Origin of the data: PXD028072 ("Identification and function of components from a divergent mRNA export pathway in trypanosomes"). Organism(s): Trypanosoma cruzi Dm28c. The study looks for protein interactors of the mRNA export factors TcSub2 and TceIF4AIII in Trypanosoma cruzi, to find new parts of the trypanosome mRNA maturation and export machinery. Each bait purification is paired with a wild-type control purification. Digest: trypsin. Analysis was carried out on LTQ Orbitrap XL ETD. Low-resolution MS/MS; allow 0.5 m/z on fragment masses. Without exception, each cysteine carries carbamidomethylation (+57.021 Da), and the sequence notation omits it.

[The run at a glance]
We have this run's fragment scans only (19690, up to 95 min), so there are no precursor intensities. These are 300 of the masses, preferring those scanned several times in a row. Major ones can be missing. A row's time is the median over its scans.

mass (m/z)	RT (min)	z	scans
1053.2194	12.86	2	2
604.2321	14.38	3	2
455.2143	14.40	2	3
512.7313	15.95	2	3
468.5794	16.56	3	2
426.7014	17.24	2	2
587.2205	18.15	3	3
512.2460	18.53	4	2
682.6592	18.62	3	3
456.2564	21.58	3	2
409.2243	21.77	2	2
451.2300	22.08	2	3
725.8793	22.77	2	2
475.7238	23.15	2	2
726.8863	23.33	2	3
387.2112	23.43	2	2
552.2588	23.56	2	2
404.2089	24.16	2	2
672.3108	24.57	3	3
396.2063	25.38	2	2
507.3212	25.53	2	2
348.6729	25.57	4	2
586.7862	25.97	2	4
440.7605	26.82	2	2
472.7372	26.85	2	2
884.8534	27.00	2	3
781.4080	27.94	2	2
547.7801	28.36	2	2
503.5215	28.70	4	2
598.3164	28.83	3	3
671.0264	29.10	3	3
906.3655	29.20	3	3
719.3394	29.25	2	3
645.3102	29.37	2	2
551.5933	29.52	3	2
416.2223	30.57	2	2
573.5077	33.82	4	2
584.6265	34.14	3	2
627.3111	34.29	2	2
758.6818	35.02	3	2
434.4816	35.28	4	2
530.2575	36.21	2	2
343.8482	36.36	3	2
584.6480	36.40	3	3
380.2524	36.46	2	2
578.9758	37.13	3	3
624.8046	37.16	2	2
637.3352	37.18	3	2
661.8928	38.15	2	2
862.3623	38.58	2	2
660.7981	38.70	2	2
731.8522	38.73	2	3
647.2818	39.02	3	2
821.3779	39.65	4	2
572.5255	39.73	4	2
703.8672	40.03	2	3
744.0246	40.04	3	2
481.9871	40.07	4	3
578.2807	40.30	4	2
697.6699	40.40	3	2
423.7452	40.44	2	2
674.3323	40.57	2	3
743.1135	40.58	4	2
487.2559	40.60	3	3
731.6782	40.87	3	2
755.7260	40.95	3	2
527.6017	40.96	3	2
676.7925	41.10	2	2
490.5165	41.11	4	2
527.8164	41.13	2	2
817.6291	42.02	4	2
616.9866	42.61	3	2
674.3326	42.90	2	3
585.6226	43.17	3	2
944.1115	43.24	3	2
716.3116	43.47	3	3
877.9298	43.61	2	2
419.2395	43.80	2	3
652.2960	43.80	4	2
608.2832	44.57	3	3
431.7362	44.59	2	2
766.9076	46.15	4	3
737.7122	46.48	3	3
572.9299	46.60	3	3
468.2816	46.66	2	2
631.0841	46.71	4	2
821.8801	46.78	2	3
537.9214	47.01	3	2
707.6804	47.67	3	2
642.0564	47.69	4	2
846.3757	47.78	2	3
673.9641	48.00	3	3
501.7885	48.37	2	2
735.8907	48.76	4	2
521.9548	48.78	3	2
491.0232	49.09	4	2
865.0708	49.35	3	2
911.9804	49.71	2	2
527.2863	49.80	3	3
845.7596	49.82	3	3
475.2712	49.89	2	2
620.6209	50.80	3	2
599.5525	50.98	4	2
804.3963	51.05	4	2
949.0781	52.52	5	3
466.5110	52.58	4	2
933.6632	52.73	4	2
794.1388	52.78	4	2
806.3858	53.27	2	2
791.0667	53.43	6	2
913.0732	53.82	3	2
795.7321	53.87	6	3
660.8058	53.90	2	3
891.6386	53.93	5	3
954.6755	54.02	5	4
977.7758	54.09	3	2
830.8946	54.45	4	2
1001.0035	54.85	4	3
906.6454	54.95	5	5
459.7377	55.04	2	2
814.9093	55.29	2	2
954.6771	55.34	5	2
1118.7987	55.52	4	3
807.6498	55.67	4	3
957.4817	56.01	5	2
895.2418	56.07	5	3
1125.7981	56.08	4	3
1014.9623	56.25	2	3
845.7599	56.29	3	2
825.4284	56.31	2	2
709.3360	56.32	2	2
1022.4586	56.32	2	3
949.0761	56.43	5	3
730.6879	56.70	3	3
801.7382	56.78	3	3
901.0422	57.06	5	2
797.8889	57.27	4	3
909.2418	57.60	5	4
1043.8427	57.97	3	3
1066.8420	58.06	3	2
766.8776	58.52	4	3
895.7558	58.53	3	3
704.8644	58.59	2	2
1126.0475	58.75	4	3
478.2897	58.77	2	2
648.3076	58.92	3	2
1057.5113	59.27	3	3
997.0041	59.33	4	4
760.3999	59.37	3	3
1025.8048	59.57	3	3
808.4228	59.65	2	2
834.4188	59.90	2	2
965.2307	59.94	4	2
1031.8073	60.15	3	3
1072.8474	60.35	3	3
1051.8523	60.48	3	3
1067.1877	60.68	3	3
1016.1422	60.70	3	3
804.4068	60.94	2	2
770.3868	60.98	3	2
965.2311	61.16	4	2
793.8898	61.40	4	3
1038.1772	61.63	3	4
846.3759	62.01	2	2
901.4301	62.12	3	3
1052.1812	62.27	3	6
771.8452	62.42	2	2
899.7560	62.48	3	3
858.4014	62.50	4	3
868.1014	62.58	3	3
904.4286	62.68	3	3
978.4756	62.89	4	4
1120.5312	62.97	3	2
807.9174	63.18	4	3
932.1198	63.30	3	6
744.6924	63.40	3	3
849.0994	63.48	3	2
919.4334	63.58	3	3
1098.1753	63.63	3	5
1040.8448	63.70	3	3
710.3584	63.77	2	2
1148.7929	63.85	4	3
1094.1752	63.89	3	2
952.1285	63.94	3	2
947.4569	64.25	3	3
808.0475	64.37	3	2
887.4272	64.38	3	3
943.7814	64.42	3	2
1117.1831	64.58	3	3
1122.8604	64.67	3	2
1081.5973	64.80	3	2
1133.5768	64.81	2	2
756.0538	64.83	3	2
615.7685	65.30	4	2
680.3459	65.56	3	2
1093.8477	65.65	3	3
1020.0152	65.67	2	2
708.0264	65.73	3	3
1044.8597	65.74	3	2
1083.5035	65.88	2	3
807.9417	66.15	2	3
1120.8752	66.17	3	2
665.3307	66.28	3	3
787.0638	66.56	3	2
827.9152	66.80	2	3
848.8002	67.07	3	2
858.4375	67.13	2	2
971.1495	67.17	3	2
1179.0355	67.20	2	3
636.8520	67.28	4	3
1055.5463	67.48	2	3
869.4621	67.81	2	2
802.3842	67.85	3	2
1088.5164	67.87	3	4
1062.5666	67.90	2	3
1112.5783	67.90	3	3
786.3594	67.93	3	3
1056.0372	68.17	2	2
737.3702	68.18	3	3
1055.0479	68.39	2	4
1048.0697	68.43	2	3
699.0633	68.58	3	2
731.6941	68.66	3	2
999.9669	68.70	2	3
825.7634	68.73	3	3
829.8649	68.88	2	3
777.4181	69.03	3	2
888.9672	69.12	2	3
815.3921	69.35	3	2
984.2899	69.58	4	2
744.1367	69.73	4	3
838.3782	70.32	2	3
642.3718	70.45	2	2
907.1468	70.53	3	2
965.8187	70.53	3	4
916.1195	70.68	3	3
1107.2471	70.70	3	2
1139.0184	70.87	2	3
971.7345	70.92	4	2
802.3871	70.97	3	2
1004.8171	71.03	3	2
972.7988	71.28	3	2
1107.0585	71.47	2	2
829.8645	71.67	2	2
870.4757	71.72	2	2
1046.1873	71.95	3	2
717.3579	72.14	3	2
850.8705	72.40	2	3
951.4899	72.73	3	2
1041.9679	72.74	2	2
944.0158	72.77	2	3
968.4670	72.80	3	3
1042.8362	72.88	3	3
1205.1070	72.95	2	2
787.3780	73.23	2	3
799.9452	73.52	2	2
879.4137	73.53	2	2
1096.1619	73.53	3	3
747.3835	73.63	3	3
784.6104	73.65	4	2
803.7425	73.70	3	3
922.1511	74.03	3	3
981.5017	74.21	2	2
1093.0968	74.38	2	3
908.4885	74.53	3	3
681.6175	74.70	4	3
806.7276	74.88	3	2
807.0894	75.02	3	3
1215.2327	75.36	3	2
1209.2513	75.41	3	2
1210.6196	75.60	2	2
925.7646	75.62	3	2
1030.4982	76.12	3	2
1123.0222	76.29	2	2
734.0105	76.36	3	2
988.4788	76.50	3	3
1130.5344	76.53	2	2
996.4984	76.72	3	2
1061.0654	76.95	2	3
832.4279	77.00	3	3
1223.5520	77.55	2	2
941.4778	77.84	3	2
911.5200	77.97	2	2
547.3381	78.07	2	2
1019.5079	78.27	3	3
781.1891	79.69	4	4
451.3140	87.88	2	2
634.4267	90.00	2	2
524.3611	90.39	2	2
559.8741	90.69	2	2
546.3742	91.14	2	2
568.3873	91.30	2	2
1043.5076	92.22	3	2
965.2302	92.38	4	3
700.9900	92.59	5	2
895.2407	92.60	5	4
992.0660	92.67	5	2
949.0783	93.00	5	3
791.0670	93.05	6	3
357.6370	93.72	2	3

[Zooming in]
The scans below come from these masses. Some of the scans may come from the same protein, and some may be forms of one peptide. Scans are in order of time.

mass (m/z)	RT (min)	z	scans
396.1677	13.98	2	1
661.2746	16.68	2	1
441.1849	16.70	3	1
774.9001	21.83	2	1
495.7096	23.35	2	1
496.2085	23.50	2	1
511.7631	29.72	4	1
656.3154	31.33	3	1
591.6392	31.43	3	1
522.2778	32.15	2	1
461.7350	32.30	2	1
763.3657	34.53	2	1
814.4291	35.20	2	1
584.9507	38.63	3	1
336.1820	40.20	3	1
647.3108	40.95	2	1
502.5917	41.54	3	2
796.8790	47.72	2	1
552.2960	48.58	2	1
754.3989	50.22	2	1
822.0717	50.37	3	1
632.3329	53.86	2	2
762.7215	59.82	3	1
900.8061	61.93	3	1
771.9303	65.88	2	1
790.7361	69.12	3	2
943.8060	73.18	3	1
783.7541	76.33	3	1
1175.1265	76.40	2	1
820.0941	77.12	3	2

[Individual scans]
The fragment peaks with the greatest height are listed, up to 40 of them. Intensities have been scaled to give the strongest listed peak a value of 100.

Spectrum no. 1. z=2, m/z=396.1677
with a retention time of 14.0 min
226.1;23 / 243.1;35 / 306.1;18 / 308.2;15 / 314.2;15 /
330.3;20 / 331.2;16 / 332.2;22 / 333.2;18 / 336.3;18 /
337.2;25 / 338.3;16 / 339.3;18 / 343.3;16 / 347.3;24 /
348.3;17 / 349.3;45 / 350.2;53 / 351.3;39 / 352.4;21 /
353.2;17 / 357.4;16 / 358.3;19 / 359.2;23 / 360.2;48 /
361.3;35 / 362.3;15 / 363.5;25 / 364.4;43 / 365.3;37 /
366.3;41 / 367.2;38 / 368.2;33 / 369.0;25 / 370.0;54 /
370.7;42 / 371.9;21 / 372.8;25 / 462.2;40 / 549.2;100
Putative IDs: no confident match

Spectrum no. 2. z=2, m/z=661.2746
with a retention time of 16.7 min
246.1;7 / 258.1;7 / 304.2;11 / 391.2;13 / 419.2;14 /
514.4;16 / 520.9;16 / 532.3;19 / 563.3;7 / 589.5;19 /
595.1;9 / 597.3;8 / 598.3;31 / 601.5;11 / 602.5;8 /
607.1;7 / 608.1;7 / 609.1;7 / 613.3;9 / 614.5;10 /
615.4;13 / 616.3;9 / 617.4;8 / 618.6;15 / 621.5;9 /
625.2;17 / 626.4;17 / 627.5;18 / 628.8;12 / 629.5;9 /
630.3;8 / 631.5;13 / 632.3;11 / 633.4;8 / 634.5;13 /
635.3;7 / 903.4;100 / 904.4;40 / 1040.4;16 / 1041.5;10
Putative IDs:
1. GSHHPEEDEER | 0.98
Protein: Splicing factor ptsr1 interacting protein (TCDM_04069, V5B288)
Matched peaks:
304.2  y2
391.2  a4
419.2  b4
520.9  y8^2
589.5  y9^2
903.4  y7
904.4  y7 iso1
1040.4  y8
1041.5  y8 iso1

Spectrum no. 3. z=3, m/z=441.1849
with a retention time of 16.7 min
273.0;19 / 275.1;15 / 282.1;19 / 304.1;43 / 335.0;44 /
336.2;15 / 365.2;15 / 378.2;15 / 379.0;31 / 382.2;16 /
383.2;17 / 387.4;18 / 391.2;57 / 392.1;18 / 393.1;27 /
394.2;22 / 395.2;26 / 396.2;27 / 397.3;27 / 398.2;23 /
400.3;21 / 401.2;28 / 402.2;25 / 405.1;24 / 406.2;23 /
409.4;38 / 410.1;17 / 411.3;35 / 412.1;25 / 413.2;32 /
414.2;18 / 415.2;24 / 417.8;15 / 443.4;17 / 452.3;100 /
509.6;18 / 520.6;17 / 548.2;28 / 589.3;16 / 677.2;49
Putative IDs:
1. GSHHPEEDEER | 0.99
Protein: Splicing factor ptsr1 interacting protein (TCDM_04069, V5B288)
Matched peaks:
282.1  b3
304.1  y2
401.2  b4-H2O
415.2  y3-H2O
452.3  y7^2
509.6  b9^2
548.2  y4
589.3  y9^2
677.2  y5

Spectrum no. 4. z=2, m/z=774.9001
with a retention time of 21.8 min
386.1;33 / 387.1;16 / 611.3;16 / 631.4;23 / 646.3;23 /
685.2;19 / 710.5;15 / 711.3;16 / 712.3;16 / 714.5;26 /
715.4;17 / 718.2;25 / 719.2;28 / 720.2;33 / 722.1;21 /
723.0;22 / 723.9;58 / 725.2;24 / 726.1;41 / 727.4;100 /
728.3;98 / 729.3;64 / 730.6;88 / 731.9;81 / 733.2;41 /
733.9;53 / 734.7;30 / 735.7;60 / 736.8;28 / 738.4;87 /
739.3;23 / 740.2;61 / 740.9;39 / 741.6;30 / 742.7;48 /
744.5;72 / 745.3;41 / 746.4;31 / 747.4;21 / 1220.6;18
Putative IDs: unknown

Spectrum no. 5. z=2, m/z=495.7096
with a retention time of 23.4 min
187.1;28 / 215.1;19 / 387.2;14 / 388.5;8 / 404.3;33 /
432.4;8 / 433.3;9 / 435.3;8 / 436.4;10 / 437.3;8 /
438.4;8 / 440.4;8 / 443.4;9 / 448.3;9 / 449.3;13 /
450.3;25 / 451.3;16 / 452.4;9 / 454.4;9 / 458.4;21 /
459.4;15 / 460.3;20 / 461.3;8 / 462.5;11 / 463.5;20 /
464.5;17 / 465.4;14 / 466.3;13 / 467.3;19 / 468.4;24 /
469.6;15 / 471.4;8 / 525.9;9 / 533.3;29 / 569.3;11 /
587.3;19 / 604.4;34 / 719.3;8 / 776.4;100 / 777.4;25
Putative IDs:
1. DVGDAEGDGR | 0.99
Protein: Splicing factor ptsr1 interacting protein (TCDM_04069, V5B288)
Matched peaks:
187.1  a2
215.1  b2
387.2  b4
404.3  y4
438.4  y9^2
458.4  b5
533.3  y5
569.3  b6-H2O
587.3  b6
604.4  y6
719.3  y7
776.4  y8
777.4  y8 iso1

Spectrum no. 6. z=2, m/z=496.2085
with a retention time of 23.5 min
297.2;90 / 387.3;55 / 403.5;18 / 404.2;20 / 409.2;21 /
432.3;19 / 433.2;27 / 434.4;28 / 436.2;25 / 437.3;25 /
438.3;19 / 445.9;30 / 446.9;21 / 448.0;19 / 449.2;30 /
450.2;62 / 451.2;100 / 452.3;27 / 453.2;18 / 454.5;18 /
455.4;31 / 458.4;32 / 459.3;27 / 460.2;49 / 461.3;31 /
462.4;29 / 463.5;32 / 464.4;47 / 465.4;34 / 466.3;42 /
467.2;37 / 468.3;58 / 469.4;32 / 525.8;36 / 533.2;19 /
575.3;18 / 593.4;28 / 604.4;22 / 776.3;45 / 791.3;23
Putative IDs:
1. DVGDAEGDGR with an M+1 precursor | 0.45
Protein: Splicing factor ptsr1 interacting protein (TCDM_04069, V5B288), if the peptide is right
Matched peaks:
387.3  b4
404.2  y4
458.4  b5
533.2  y5
604.4  y6
776.3  y8

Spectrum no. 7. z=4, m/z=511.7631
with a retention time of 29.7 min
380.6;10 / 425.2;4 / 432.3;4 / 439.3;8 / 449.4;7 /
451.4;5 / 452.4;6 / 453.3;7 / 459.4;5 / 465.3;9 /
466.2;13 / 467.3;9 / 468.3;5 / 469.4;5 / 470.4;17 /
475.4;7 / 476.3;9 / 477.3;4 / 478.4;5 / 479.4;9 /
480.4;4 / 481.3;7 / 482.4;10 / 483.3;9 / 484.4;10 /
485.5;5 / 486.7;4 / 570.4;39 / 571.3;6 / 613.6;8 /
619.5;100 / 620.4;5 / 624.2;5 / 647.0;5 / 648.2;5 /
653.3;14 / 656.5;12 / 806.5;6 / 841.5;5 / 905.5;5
Putative IDs:
1. STSRPYGGVLSHEQVRDR | 0.90
Protein: Uncharacterized protein (TCDM_05262, V5BNL1)
Matched peaks:
380.6  y9^3
432.3  b4
453.3  b9^2
470.4  y7^2
570.4  y9^2
619.5  y16^3 or y10^2
653.3  y17^3
806.5  b8
905.5  b9

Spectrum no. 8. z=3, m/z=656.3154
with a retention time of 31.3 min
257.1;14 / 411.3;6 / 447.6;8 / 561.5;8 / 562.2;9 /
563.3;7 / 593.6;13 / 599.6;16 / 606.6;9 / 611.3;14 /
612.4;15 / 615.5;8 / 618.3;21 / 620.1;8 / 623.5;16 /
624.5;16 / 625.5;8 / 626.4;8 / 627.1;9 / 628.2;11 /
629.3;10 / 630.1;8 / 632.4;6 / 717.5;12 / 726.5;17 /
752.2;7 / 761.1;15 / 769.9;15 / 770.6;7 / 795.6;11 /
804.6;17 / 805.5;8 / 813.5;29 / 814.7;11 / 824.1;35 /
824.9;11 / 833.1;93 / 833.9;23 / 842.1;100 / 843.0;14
Putative IDs:
1. GGGIGSSGLGNTDRYEDRR | 0.90
Protein: Splicing factor ptsr1 interacting protein (TCDM_04069, V5B288)
Matched peaks:
411.3  b6-H2O
447.6  y6^2
599.6  y16^3
615.5  b14^2
632.4  y10-H2O^2
726.5  y12^2
769.9  y13^2
813.5  y14^2
833.1  y15-H2O^2
842.1  y15^2

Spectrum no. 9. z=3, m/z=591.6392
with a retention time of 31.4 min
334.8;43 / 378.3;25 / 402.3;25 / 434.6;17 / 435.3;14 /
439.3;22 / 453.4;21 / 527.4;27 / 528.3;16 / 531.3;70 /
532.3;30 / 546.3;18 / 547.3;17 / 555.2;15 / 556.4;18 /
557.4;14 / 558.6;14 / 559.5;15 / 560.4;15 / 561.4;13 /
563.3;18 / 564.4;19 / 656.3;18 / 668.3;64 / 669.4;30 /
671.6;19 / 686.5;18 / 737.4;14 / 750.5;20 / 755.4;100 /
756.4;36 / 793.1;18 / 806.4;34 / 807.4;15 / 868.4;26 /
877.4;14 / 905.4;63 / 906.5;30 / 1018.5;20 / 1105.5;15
Against scan 7, the neutral mass is about 271.13 Da lighter. Shared peaks include scan 7's b8, b9 and b9^2. Moved by the same mass, divided by the ion's charge: scan 7's y7^2 to 334.8 (y5^2 here).
Putative IDs:
1. STSRPYGGVLSHEQVR | 0.99
Protein: Uncharacterized protein (TCDM_05262, V5BNL1)
Matched peaks:
334.8  y5^2
378.3  y6^2
402.3  y3
453.4  b9^2
531.3  y4
532.3  y4 iso1
668.3  y5
669.4  y5 iso1
671.6  y12^2
686.5  b13^2
737.4  y6-H2O
750.5  b14^2
755.4  y6
756.4  y6 iso1
793.1  y14^2
806.4  b8
807.4  b8 iso1
868.4  y7
905.4  b9
906.5  b9 iso1
1018.5  b10
1105.5  b11

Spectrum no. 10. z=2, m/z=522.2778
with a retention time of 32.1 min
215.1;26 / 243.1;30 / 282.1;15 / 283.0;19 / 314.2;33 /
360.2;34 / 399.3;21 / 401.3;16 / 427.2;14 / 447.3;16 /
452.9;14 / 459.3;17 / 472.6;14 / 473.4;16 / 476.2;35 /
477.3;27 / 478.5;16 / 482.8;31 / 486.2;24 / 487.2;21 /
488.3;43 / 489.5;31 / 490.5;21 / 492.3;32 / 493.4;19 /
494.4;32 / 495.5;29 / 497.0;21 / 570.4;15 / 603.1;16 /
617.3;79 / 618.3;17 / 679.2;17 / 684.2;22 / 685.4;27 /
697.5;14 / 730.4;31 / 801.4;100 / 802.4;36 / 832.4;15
Putative IDs:
1. LEALEQGGAR | 0.99
Protein: ATP-dependent RNA helicase (TCDM_09236, V5D6H9)
Matched peaks:
215.1  a2
243.1  b2
314.2  b3
360.2  y4
399.3  a4
401.3  y8^2
427.2  b4
488.3  y5
617.3  y6
618.3  y6 iso1
684.2  b6
730.4  y7
801.4  y8
802.4  y8 iso1

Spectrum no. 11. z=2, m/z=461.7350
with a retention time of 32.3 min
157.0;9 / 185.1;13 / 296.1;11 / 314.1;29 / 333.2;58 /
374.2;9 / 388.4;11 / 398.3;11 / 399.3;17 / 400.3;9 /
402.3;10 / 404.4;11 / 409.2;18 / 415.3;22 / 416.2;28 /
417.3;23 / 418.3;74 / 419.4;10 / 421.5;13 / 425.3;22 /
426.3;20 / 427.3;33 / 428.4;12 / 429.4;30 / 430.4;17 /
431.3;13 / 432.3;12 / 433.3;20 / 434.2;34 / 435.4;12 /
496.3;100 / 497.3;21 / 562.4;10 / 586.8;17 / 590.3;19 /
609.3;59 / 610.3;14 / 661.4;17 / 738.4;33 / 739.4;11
Putative IDs:
1. SPELYGTR | 0.99
Protein: ATP-dependent RNA helicase (TCDM_09236, V5D6H9)
Matched peaks:
157.0  a2 or y1-H2O
185.1  b2
296.1  b3-H2O
314.1  b3
333.2  y3
399.3  a4
409.2  b4-H2O
418.3  y7^2
427.3  b4
428.4  b4 iso1
496.3  y4
497.3  y4 iso1
590.3  b5
609.3  y5
610.3  y5 iso1
738.4  y6
739.4  y6 iso1

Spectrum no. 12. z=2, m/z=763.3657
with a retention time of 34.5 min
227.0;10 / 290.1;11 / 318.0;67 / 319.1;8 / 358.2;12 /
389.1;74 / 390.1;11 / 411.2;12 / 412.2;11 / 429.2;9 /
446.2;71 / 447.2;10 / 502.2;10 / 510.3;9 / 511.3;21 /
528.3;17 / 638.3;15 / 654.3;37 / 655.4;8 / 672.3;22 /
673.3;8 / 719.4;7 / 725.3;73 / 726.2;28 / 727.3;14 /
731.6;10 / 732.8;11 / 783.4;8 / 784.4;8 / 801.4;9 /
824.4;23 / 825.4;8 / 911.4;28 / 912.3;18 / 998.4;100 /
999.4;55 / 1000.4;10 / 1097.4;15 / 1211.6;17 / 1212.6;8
Putative IDs:
1. TAAANVSSVSNDAYR | 0.99
Protein: Splicing factor ptsr1 interacting protein (TCDM_04069, V5B288)
Matched peaks:
411.2  b5-H2O
429.2  b5
510.3  b6-H2O
511.3  b6-NH3
528.3  b6
638.3  y5
725.3  y6
726.2  y6 iso1
783.4  b9-H2O
784.4  b9-NH3
801.4  b9
824.4  y7
825.4  y7 iso1
911.4  y8
912.3  y8 iso1
998.4  y9
999.4  y9 iso1
1097.4  y10
1211.6  y11
1212.6  y11 iso1

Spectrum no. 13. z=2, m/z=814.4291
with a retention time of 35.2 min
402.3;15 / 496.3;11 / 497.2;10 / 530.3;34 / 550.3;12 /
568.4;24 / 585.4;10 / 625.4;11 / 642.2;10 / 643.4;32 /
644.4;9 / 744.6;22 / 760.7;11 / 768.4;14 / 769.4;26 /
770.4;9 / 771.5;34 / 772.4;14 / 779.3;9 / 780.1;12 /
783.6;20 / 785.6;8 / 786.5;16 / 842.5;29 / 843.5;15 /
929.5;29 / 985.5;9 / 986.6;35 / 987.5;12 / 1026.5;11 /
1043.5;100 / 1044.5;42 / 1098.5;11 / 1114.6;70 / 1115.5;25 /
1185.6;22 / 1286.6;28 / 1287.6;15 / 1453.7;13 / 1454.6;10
Putative IDs:
1. AGNVTAAGGSAQLQQVR | 0.99
Protein: ATP-dependent RNA helicase (TCDM_09236, V5D6H9)
Matched peaks:
402.3  y3
496.3  b6-H2O
530.3  y4
568.4  b7-NH3
585.4  b7
625.4  y5-H2O or b8-NH3
642.2  b8
643.4  y5
644.4  y5 iso1
768.4  b10-H2O
769.4  b10-NH3
770.4  b10-NH3 iso1
771.5  y6
772.4  y6 iso1
786.5  b10
842.5  y7
843.5  y7 iso1
929.5  y8
985.5  b12
986.6  y9
987.5  y9 iso1
1026.5  y10-NH3
1043.5  y10
1044.5  y10 iso1
1098.5  b13
1114.6  y11
1115.5  y11 iso1
1185.6  y12
1286.6  y13
1287.6  y13 iso1
1453.7  b16
1454.6  b16 iso1

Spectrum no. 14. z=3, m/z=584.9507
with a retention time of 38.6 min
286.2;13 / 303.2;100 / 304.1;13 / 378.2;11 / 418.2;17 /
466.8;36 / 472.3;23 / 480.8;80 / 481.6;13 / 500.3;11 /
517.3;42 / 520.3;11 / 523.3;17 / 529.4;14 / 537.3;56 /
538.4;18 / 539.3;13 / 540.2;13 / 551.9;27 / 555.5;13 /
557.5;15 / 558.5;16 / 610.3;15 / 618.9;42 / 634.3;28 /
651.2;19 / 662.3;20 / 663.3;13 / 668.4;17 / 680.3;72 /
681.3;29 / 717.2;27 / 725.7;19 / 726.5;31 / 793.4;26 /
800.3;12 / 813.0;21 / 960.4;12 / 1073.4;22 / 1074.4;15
Putative IDs: unidentified

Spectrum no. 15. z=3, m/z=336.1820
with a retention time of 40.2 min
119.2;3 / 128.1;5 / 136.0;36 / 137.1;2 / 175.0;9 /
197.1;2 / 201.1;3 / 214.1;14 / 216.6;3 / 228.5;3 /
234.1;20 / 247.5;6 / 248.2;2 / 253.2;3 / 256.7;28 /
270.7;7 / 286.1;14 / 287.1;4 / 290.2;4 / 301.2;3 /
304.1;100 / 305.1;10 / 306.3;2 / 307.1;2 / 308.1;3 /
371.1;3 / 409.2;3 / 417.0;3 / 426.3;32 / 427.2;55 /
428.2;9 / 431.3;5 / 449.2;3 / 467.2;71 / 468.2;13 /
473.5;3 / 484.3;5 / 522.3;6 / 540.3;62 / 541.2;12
Putative IDs: none found

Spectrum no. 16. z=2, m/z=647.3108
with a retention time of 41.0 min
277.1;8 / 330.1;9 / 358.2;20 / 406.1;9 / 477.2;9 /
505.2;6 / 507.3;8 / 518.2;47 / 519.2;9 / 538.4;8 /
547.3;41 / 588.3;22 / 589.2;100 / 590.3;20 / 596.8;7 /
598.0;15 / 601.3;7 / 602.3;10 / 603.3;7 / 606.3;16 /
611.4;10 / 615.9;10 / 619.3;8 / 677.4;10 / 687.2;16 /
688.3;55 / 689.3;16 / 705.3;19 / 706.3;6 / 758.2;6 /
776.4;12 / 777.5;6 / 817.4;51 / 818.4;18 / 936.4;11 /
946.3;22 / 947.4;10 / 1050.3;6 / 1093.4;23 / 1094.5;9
Putative IDs:
1. VTFEEVACNPK | 0.99
Protein: ATP-dependent RNA helicase (TCDM_09236, V5D6H9)
Matched peaks:
330.1  b3-H2O
358.2  y3
477.2  b4
518.2  y4
519.2  y4 iso1
538.4  y9-H2O^2
547.3  y9^2
589.2  y5
590.3  y5 iso1
598.0  y10^2
606.3  b5
687.2  b6-H2O
688.3  y6
689.3  y6 iso1
705.3  b6
706.3  b6 iso1
758.2  b7-H2O
776.4  b7
777.5  b7 iso1
817.4  y7
818.4  y7 iso1
936.4  b8
946.3  y8
947.4  y8 iso1
1050.3  b9
1093.4  y9
1094.5  y9 iso1

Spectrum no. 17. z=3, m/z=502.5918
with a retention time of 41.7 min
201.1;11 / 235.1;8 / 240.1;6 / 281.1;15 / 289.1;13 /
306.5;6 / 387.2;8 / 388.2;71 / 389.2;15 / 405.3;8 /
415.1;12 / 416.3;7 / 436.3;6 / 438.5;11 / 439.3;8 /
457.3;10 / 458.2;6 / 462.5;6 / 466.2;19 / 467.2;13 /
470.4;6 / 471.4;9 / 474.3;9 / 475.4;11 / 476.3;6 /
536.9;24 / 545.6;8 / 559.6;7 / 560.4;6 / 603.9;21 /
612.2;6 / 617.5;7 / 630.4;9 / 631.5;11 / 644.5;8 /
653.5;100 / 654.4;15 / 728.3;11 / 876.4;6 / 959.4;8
Putative IDs: no peptide assigned

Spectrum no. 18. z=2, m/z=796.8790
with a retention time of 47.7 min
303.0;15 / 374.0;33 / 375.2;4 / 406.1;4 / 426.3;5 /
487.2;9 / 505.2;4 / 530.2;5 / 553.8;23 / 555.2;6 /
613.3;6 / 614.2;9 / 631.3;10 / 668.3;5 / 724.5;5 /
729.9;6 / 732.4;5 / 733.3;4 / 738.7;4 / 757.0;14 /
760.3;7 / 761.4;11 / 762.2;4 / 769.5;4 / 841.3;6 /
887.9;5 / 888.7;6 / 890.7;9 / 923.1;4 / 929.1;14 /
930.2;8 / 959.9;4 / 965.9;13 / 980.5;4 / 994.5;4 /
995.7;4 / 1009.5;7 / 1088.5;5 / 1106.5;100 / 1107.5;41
Putative IDs:
1. [Acetyl]-MEAIPPEYDKETK | 0.80
Protein: Splicing factor ptsr1 interacting protein (TCDM_04069, V5B288), if the peptide is right
Matched peaks:
303.0  b2
374.0  b3
375.2  b3 iso1
487.2  b4
553.8  y9^2
1009.5  y8
1106.5  y9
1107.5  y9 iso1

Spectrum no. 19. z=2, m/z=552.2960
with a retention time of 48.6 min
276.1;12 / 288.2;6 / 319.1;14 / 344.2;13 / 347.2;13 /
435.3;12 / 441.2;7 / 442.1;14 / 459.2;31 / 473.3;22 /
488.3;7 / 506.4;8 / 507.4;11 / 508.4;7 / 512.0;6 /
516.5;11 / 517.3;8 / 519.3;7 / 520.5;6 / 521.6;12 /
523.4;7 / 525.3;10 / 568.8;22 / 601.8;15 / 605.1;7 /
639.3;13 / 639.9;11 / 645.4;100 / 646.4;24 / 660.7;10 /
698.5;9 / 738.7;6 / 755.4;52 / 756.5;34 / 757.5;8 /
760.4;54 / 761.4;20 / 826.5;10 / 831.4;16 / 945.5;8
Putative IDs:
1. ASNADPLFLR | 0.99
Protein: ATP-dependent RNA helicase (TCDM_09236, V5D6H9)
Matched peaks:
288.2  y2
344.2  b4
435.3  y3
441.2  b5-H2O
442.1  b5-NH3
459.2  b5
473.3  y8^2
645.4  y5
646.4  y5 iso1
760.4  y6
761.4  y6 iso1
831.4  y7
945.5  y8

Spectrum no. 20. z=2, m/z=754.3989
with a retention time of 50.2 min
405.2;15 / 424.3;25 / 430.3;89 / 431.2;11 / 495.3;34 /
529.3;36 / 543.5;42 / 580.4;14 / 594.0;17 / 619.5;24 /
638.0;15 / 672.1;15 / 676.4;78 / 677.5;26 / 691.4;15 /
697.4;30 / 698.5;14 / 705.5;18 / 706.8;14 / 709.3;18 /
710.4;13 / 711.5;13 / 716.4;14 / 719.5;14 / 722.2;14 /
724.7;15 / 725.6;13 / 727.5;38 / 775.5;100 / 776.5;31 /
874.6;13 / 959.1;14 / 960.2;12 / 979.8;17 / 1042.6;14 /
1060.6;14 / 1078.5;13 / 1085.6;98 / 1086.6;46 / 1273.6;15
Putative IDs:
1. YASTPNVVFVPSAR | 0.99
Protein: ATP-dependent RNA helicase (TCDM_09236, V5D6H9)
Matched peaks:
405.2  b4-H2O
430.3  y4
431.2  y4 iso1
529.3  y5
543.5  y10^2
594.0  y11^2
676.4  y6
677.5  y6 iso1
716.4  b7-NH3
775.5  y7
776.5  y7 iso1
874.6  y8
1060.6  b10-H2O
1078.5  b10
1085.6  y10
1086.6  y10 iso1
1273.6  y12

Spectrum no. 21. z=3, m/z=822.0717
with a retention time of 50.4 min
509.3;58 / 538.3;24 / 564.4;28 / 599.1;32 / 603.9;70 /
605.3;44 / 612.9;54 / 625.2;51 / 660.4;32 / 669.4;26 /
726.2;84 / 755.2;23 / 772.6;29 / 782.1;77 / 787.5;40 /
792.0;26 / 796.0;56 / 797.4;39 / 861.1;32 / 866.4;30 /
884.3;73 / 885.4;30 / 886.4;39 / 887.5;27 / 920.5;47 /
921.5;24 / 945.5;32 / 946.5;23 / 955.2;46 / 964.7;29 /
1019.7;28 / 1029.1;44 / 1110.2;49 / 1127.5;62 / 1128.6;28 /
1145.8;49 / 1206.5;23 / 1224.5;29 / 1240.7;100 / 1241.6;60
Putative IDs:
1. AVFETHDEVVLPATASATSEYAR | 0.99
Protein: ATP-dependent RNA helicase (TCDM_09236, V5D6H9)
Matched peaks:
538.3  y4
564.4  y11^2 or b10^2
612.9  y12^2
625.2  y5
669.4  y13^2 or b12^2
726.2  y6
755.2  b14^2
797.4  y7
866.4  y8-H2O
884.3  y8
885.4  y8 iso1
920.5  b18^2
1019.7  b20-H2O^2
1110.2  b21^2
1127.5  y11 or b10
1145.8  b22^2
1206.5  y12-H2O
1224.5  y12
1240.7  b11
1241.6  b11 iso1

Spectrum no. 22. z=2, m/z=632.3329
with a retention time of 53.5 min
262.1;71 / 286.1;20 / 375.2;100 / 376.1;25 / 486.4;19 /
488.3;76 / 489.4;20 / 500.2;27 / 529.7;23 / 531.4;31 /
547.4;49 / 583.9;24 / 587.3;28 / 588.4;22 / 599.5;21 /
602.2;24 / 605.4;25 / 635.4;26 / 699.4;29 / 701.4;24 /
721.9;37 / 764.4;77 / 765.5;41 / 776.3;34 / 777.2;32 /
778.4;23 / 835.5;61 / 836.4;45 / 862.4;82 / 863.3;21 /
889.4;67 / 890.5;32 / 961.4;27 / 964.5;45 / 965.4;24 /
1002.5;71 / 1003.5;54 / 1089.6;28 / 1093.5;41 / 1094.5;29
Putative IDs:
1. AVEEAEFLLSR | 0.99
Protein: ATP-dependent RNA helicase (TCDM_09236, V5D6H9)
Matched peaks:
262.1  y2
375.2  y3
376.1  y3 iso1
488.3  y4
489.4  y4 iso1
500.2  b5
547.4  y9^2
635.4  y5
764.4  y6
765.5  y6 iso1
776.3  b7
835.5  y7
889.4  b8
890.5  b8 iso1
964.5  y8
965.4  y8 iso1
1002.5  b9
1003.5  b9 iso1
1089.6  b10
1093.5  y9
1094.5  y9 iso1

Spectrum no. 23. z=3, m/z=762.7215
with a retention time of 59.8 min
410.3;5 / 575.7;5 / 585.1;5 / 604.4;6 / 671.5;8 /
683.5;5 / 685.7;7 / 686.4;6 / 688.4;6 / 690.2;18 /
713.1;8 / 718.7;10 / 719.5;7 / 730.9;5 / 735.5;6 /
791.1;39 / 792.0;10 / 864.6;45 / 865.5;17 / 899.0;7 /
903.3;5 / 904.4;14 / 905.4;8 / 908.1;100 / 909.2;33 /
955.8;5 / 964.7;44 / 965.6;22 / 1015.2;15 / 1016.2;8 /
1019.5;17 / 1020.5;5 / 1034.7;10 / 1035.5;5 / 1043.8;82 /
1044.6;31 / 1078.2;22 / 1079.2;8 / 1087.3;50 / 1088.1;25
Putative IDs:
1. ISGTLSFPLHDVDGEDLETLK | 0.99
Protein: ATP-dependent RNA helicase (TCDM_09236, V5D6H9)
Matched peaks:
585.1  b11^2
685.7  y12^2
688.4  b7-H2O
718.7  y6
791.1  y14^2
864.6  y15^2
904.4  y8
905.4  y8 iso1
908.1  y16^2
964.7  y17^2
1015.2  y18^2
1019.5  y9
1020.5  y9 iso1
1034.7  y19-H2O^2
1043.8  y19^2
1078.2  y20-H2O^2
1087.3  y20^2

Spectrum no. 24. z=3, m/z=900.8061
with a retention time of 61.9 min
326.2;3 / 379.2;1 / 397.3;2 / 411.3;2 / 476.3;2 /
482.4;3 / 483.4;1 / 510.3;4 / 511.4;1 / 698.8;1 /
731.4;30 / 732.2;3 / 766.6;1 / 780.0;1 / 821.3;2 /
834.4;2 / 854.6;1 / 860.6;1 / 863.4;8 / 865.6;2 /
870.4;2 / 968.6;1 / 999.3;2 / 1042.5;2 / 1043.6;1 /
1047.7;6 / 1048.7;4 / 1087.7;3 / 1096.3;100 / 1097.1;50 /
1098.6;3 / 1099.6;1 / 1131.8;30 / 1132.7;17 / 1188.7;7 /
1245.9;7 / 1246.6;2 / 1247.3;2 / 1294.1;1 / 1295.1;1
Putative IDs:
1. LPDIAPPLLEMQQRPPALEDETAR | 0.90
Protein: ATP-dependent RNA helicase (TCDM_09236, V5D6H9)
Matched peaks:
326.2  b3
476.3  y4
482.4  a5
510.3  b5
511.4  b5 iso1
731.4  y19^3
863.4  y23^3
1047.7  y18^2
1096.3  y19^2
1098.6  y10
1099.6  y10 iso1
1131.8  y20^2
1245.9  y22^2

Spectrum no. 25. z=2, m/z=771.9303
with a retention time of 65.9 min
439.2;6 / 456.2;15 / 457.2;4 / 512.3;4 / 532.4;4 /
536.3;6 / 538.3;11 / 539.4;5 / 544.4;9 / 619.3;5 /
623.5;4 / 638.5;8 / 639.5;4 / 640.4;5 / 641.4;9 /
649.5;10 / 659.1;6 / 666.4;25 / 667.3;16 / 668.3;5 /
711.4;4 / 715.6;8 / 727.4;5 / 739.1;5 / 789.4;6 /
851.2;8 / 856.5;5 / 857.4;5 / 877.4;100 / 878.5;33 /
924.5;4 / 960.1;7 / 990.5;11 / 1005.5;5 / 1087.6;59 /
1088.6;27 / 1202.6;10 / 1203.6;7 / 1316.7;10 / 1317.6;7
Putative IDs:
1. LLNDPLPLESYLR | 0.99
Protein: ATP-dependent RNA helicase (TCDM_09236, V5D6H9)
Matched peaks:
456.2  b4
457.2  b4 iso1
536.3  b5-NH3
538.3  y4
539.4  y4 iso1
544.4  y9^2
666.4  b6
667.3  y5
668.3  y5 iso1
715.6  y12^2
877.4  y7
878.5  y7 iso1
990.5  y8
1005.5  b9
1087.6  y9
1088.6  y9 iso1
1202.6  y10
1203.6  y10 iso1
1316.7  y11
1317.6  y11 iso1

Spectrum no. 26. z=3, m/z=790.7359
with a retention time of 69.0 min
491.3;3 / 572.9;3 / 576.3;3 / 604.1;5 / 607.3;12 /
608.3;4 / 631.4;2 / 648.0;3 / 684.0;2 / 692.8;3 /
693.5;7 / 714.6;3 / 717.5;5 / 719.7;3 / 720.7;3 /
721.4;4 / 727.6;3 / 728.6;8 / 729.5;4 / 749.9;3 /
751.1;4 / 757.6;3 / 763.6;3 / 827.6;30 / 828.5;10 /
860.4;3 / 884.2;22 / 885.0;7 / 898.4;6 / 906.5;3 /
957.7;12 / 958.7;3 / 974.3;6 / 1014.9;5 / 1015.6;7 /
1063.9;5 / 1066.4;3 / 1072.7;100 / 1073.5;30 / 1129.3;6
Putative IDs:
1. LIDDFIVVAEEEVGNTSGVAHR | 0.90
Protein: ATP-dependent RNA helicase (TCDM_09236, V5D6H9)
Matched peaks:
604.1  b5
692.8  y13^2
717.5  b6
728.6  y14^2
827.6  y16^2
884.2  y17^2
898.4  y9
957.7  y18^2
1072.7  y20^2

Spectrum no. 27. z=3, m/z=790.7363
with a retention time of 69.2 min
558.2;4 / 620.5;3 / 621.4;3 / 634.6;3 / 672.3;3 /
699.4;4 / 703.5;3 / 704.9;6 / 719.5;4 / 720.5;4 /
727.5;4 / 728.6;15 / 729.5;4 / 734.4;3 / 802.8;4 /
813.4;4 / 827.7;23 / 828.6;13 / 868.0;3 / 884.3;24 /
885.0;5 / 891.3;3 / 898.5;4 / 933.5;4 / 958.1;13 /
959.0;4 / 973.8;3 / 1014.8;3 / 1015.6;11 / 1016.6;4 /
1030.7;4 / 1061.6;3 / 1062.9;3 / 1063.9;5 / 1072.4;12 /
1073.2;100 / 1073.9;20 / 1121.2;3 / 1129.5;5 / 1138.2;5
Same precursor as scan 26 and at about the same time. Recurring here: scan 26's y9, y14^2, y16^2, y17^2 and y20^2.
Putative IDs:
1. LIDDFIVVAEEEVGNTSGVAHR | 0.90
Protein: ATP-dependent RNA helicase (TCDM_09236, V5D6H9)
Matched peaks:
699.4  b6-H2O
727.5  y7
728.6  y14^2
827.7  y16^2
884.3  y17^2
898.5  y9
1072.4  y20^2

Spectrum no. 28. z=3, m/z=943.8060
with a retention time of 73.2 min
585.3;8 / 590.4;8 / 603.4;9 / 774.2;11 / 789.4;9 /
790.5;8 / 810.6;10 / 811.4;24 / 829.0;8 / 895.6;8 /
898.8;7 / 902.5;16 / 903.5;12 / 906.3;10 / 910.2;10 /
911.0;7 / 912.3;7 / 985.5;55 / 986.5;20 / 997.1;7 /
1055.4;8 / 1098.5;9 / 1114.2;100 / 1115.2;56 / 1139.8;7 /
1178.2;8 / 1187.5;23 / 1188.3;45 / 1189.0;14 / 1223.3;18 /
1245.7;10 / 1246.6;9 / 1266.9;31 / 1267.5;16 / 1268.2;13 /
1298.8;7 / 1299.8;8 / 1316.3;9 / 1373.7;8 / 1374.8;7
Putative IDs:
1. TPVSAFPEWAQVAFSGVTHLNPMQSK | 0.90
Protein: ATP-dependent RNA helicase (TCDM_09236, V5D6H9)
Matched peaks:
585.3  b6-H2O
590.4  y5
603.4  b6
811.4  b8-H2O
910.2  y25^3
1055.4  y9
1114.2  y20^2
1187.5  y21^2
1223.3  y22^2
1266.9  y23^2
1316.3  y24^2

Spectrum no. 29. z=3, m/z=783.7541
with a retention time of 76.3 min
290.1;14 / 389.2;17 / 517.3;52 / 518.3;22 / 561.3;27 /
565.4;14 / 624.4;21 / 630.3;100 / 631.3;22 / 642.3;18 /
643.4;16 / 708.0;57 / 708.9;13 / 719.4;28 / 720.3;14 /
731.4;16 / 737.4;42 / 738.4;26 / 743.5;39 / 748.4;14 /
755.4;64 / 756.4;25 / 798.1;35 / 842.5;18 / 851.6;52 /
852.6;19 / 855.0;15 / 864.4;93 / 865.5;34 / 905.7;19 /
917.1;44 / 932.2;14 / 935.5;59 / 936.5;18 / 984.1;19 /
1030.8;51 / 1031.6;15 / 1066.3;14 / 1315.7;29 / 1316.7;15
Putative IDs:
1. IVGLSATLPNYADVASFLQVDR | 0.99
Protein: ATP-dependent RNA helicase (TCDM_09236, V5D6H9)
Matched peaks:
290.1  y2
389.2  y3
517.3  y4
518.3  y4 iso1
565.4  b11^2
624.4  b7-H2O
630.3  y5
631.3  y5 iso1
642.3  b7
708.0  b14^2
737.4  b8-H2O
738.4  b8-H2O iso1
743.5  b15^2
755.4  b8
756.4  b8 iso1
798.1  y14^2
851.6  b17-H2O^2
864.4  y7
865.5  y7 iso1
917.1  b18^2
935.5  y8
936.5  y8 iso1
984.1  y18^2
1030.8  b20^2
1315.7  b13
1316.7  b13 iso1

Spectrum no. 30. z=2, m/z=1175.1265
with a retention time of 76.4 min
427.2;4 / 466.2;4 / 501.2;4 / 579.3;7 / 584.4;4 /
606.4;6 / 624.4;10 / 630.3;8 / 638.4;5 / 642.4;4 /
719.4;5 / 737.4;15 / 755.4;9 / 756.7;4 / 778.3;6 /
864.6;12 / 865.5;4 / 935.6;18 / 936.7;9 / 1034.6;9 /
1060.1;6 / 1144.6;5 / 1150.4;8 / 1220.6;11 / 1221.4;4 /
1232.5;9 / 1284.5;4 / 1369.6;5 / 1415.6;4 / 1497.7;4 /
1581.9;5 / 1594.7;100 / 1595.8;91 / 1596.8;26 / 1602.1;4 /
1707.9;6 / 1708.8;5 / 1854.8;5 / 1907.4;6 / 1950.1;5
The same neutral mass as scan 29, at another charge and at about the same time. Shared peaks include that scan's b7, b8, y5, y7 and y8.
Putative IDs:
1. IVGLSATLPNYADVASFLQVDR | 0.90
Protein: ATP-dependent RNA helicase (TCDM_09236, V5D6H9)
Matched peaks:
624.4  b7-H2O
630.3  y5
642.4  b7
737.4  b8-H2O
755.4  b8
864.6  y7
865.5  y7 iso1
935.6  y8
936.7  y8 iso1
1034.6  y9
1060.1  y20-H2O^2
1220.6  y11
1221.4  y11 iso1
1497.7  y13
1594.7  y14
1595.8  y14 iso1
1707.9  y15
1708.8  y15 iso1
1950.1  y18-NH3

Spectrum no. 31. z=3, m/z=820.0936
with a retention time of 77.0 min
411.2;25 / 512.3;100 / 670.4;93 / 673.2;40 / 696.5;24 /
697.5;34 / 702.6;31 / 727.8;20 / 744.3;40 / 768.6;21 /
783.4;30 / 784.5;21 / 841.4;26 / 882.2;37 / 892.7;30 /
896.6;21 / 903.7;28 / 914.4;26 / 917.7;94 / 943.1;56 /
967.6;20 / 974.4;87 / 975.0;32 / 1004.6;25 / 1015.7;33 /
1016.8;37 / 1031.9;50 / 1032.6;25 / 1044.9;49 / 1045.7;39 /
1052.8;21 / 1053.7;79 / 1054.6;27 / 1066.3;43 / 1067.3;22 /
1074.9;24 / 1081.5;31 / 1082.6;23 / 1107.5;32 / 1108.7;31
Putative IDs:
1. DLVTPIMAYPSENIFAALPPGGGK | 0.90
Protein: ATP-dependent RNA helicase (TCDM_09236, V5D6H9)
Matched peaks:
411.2  b4-H2O
512.3  y6
696.5  y8
727.8  y15^2
841.4  b8
882.2  b16^2
896.6  y10-H2O
914.4  y10
917.7  b17^2
974.4  b18^2
1004.6  b9
1015.7  y20^2
1066.3  y21^2

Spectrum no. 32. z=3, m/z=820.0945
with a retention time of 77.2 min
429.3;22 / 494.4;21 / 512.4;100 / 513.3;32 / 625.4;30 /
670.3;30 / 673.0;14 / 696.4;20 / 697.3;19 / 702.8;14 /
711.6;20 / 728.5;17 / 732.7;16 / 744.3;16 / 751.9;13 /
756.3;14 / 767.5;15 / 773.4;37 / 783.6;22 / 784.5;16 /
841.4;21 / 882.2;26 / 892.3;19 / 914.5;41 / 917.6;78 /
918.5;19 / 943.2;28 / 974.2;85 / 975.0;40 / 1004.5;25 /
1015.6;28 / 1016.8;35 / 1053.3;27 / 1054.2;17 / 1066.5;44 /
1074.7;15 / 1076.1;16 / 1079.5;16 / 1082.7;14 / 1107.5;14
The same precursor as scan 31 and at about the same time. Recurring here: scan 31's b16^2, b17^2, b18^2, y6, y8, y10, y20^2 and y21^2.
Putative IDs:
1. DLVTPIMAYPSENIFAALPPGGGK | 0.90
Protein: ATP-dependent RNA helicase (TCDM_09236, V5D6H9)
Matched peaks:
429.3  b4
512.4  y6
513.3  y6 iso1
625.4  y7
696.4  y8
767.5  y9
841.4  b8
882.2  b16^2
914.5  y10
917.6  b17^2
974.2  b18^2
1004.5  b9
1015.6  y20^2
1066.5  y21^2

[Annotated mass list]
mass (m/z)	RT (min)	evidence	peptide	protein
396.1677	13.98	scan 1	not assigned	-
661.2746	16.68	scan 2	GSHHPEEDEER	Splicing factor ptsr1 interacting protein (V5B288)
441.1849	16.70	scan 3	GSHHPEEDEER	Splicing factor ptsr1 interacting protein (V5B288)
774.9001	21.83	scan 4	not assigned	-
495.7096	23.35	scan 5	DVGDAEGDGR	Splicing factor ptsr1 interacting protein (V5B288)
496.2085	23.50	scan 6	DVGDAEGDGR with an M+1 precursor (only a guess)	Splicing factor ptsr1 interacting protein (V5B288), if the peptide is right
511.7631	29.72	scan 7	STSRPYGGVLSHEQVRDR	Uncharacterized protein (V5BNL1)
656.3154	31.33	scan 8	GGGIGSSGLGNTDRYEDRR	Splicing factor ptsr1 interacting protein (V5B288)
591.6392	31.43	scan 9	STSRPYGGVLSHEQVR	Uncharacterized protein (V5BNL1)
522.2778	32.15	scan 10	LEALEQGGAR	ATP-dependent RNA helicase (V5D6H9)
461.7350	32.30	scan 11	SPELYGTR	ATP-dependent RNA helicase (V5D6H9)
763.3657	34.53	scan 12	TAAANVSSVSNDAYR	Splicing factor ptsr1 interacting protein (V5B288)
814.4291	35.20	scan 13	AGNVTAAGGSAQLQQVR	ATP-dependent RNA helicase (V5D6H9)
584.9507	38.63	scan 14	not assigned	-
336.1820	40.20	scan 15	not assigned	-
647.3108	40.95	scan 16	VTFEEVACNPK	ATP-dependent RNA helicase (V5D6H9)
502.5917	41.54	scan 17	not assigned	-
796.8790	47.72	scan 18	[Acetyl]-MEAIPPEYDKETK (uncertain)	Splicing factor ptsr1 interacting protein (V5B288), if the peptide is right
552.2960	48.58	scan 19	ASNADPLFLR	ATP-dependent RNA helicase (V5D6H9)
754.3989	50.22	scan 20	YASTPNVVFVPSAR	ATP-dependent RNA helicase (V5D6H9)
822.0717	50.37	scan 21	AVFETHDEVVLPATASATSEYAR	ATP-dependent RNA helicase (V5D6H9)
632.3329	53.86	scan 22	AVEEAEFLLSR	ATP-dependent RNA helicase (V5D6H9)
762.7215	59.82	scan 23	ISGTLSFPLHDVDGEDLETLK	ATP-dependent RNA helicase (V5D6H9)
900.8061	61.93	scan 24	LPDIAPPLLEMQQRPPALEDETAR	ATP-dependent RNA helicase (V5D6H9)
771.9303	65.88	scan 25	LLNDPLPLESYLR	ATP-dependent RNA helicase (V5D6H9)
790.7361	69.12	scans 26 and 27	LIDDFIVVAEEEVGNTSGVAHR	ATP-dependent RNA helicase (V5D6H9)
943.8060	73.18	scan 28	TPVSAFPEWAQVAFSGVTHLNPMQSK	ATP-dependent RNA helicase (V5D6H9)
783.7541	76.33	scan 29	IVGLSATLPNYADVASFLQVDR	ATP-dependent RNA helicase (V5D6H9)
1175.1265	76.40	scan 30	IVGLSATLPNYADVASFLQVDR	ATP-dependent RNA helicase (V5D6H9)
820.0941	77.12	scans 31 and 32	DLVTPIMAYPSENIFAALPPGGGK	ATP-dependent RNA helicase (V5D6H9)

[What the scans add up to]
- Scans 2, 3, 5, 8 and 12: 4 peptides of Splicing factor ptsr1 interacting protein (TCDM_04069, V5B288). These scans cover residues 163-172, 243-253, 289-303 and 319-337 of its 354 residues. Scans 6 and 18 may belong here too.
- Scans 7 and 9: 2 peptides of Uncharacterized protein (TCDM_05262, V5BNL1). These scans cover residues 74-91 of its 853 residues.
- Scans 10, 11, 13, 16, 19, 20, 21, 22, 23, 24, 25, 26, 27, 28, 29, 30, 31 and 32: 15 peptides of ATP-dependent RNA helicase (TCDM_09236, V5D6H9). These scans cover residues 51-67, 92-113, 199-209, 375-423, 585-606, 874-891, 1239-1262, 1292-1315, 1511-1520, 1539-1552, 1697-1709, 2068-2078 and 2198-2218 of its 2241 residues.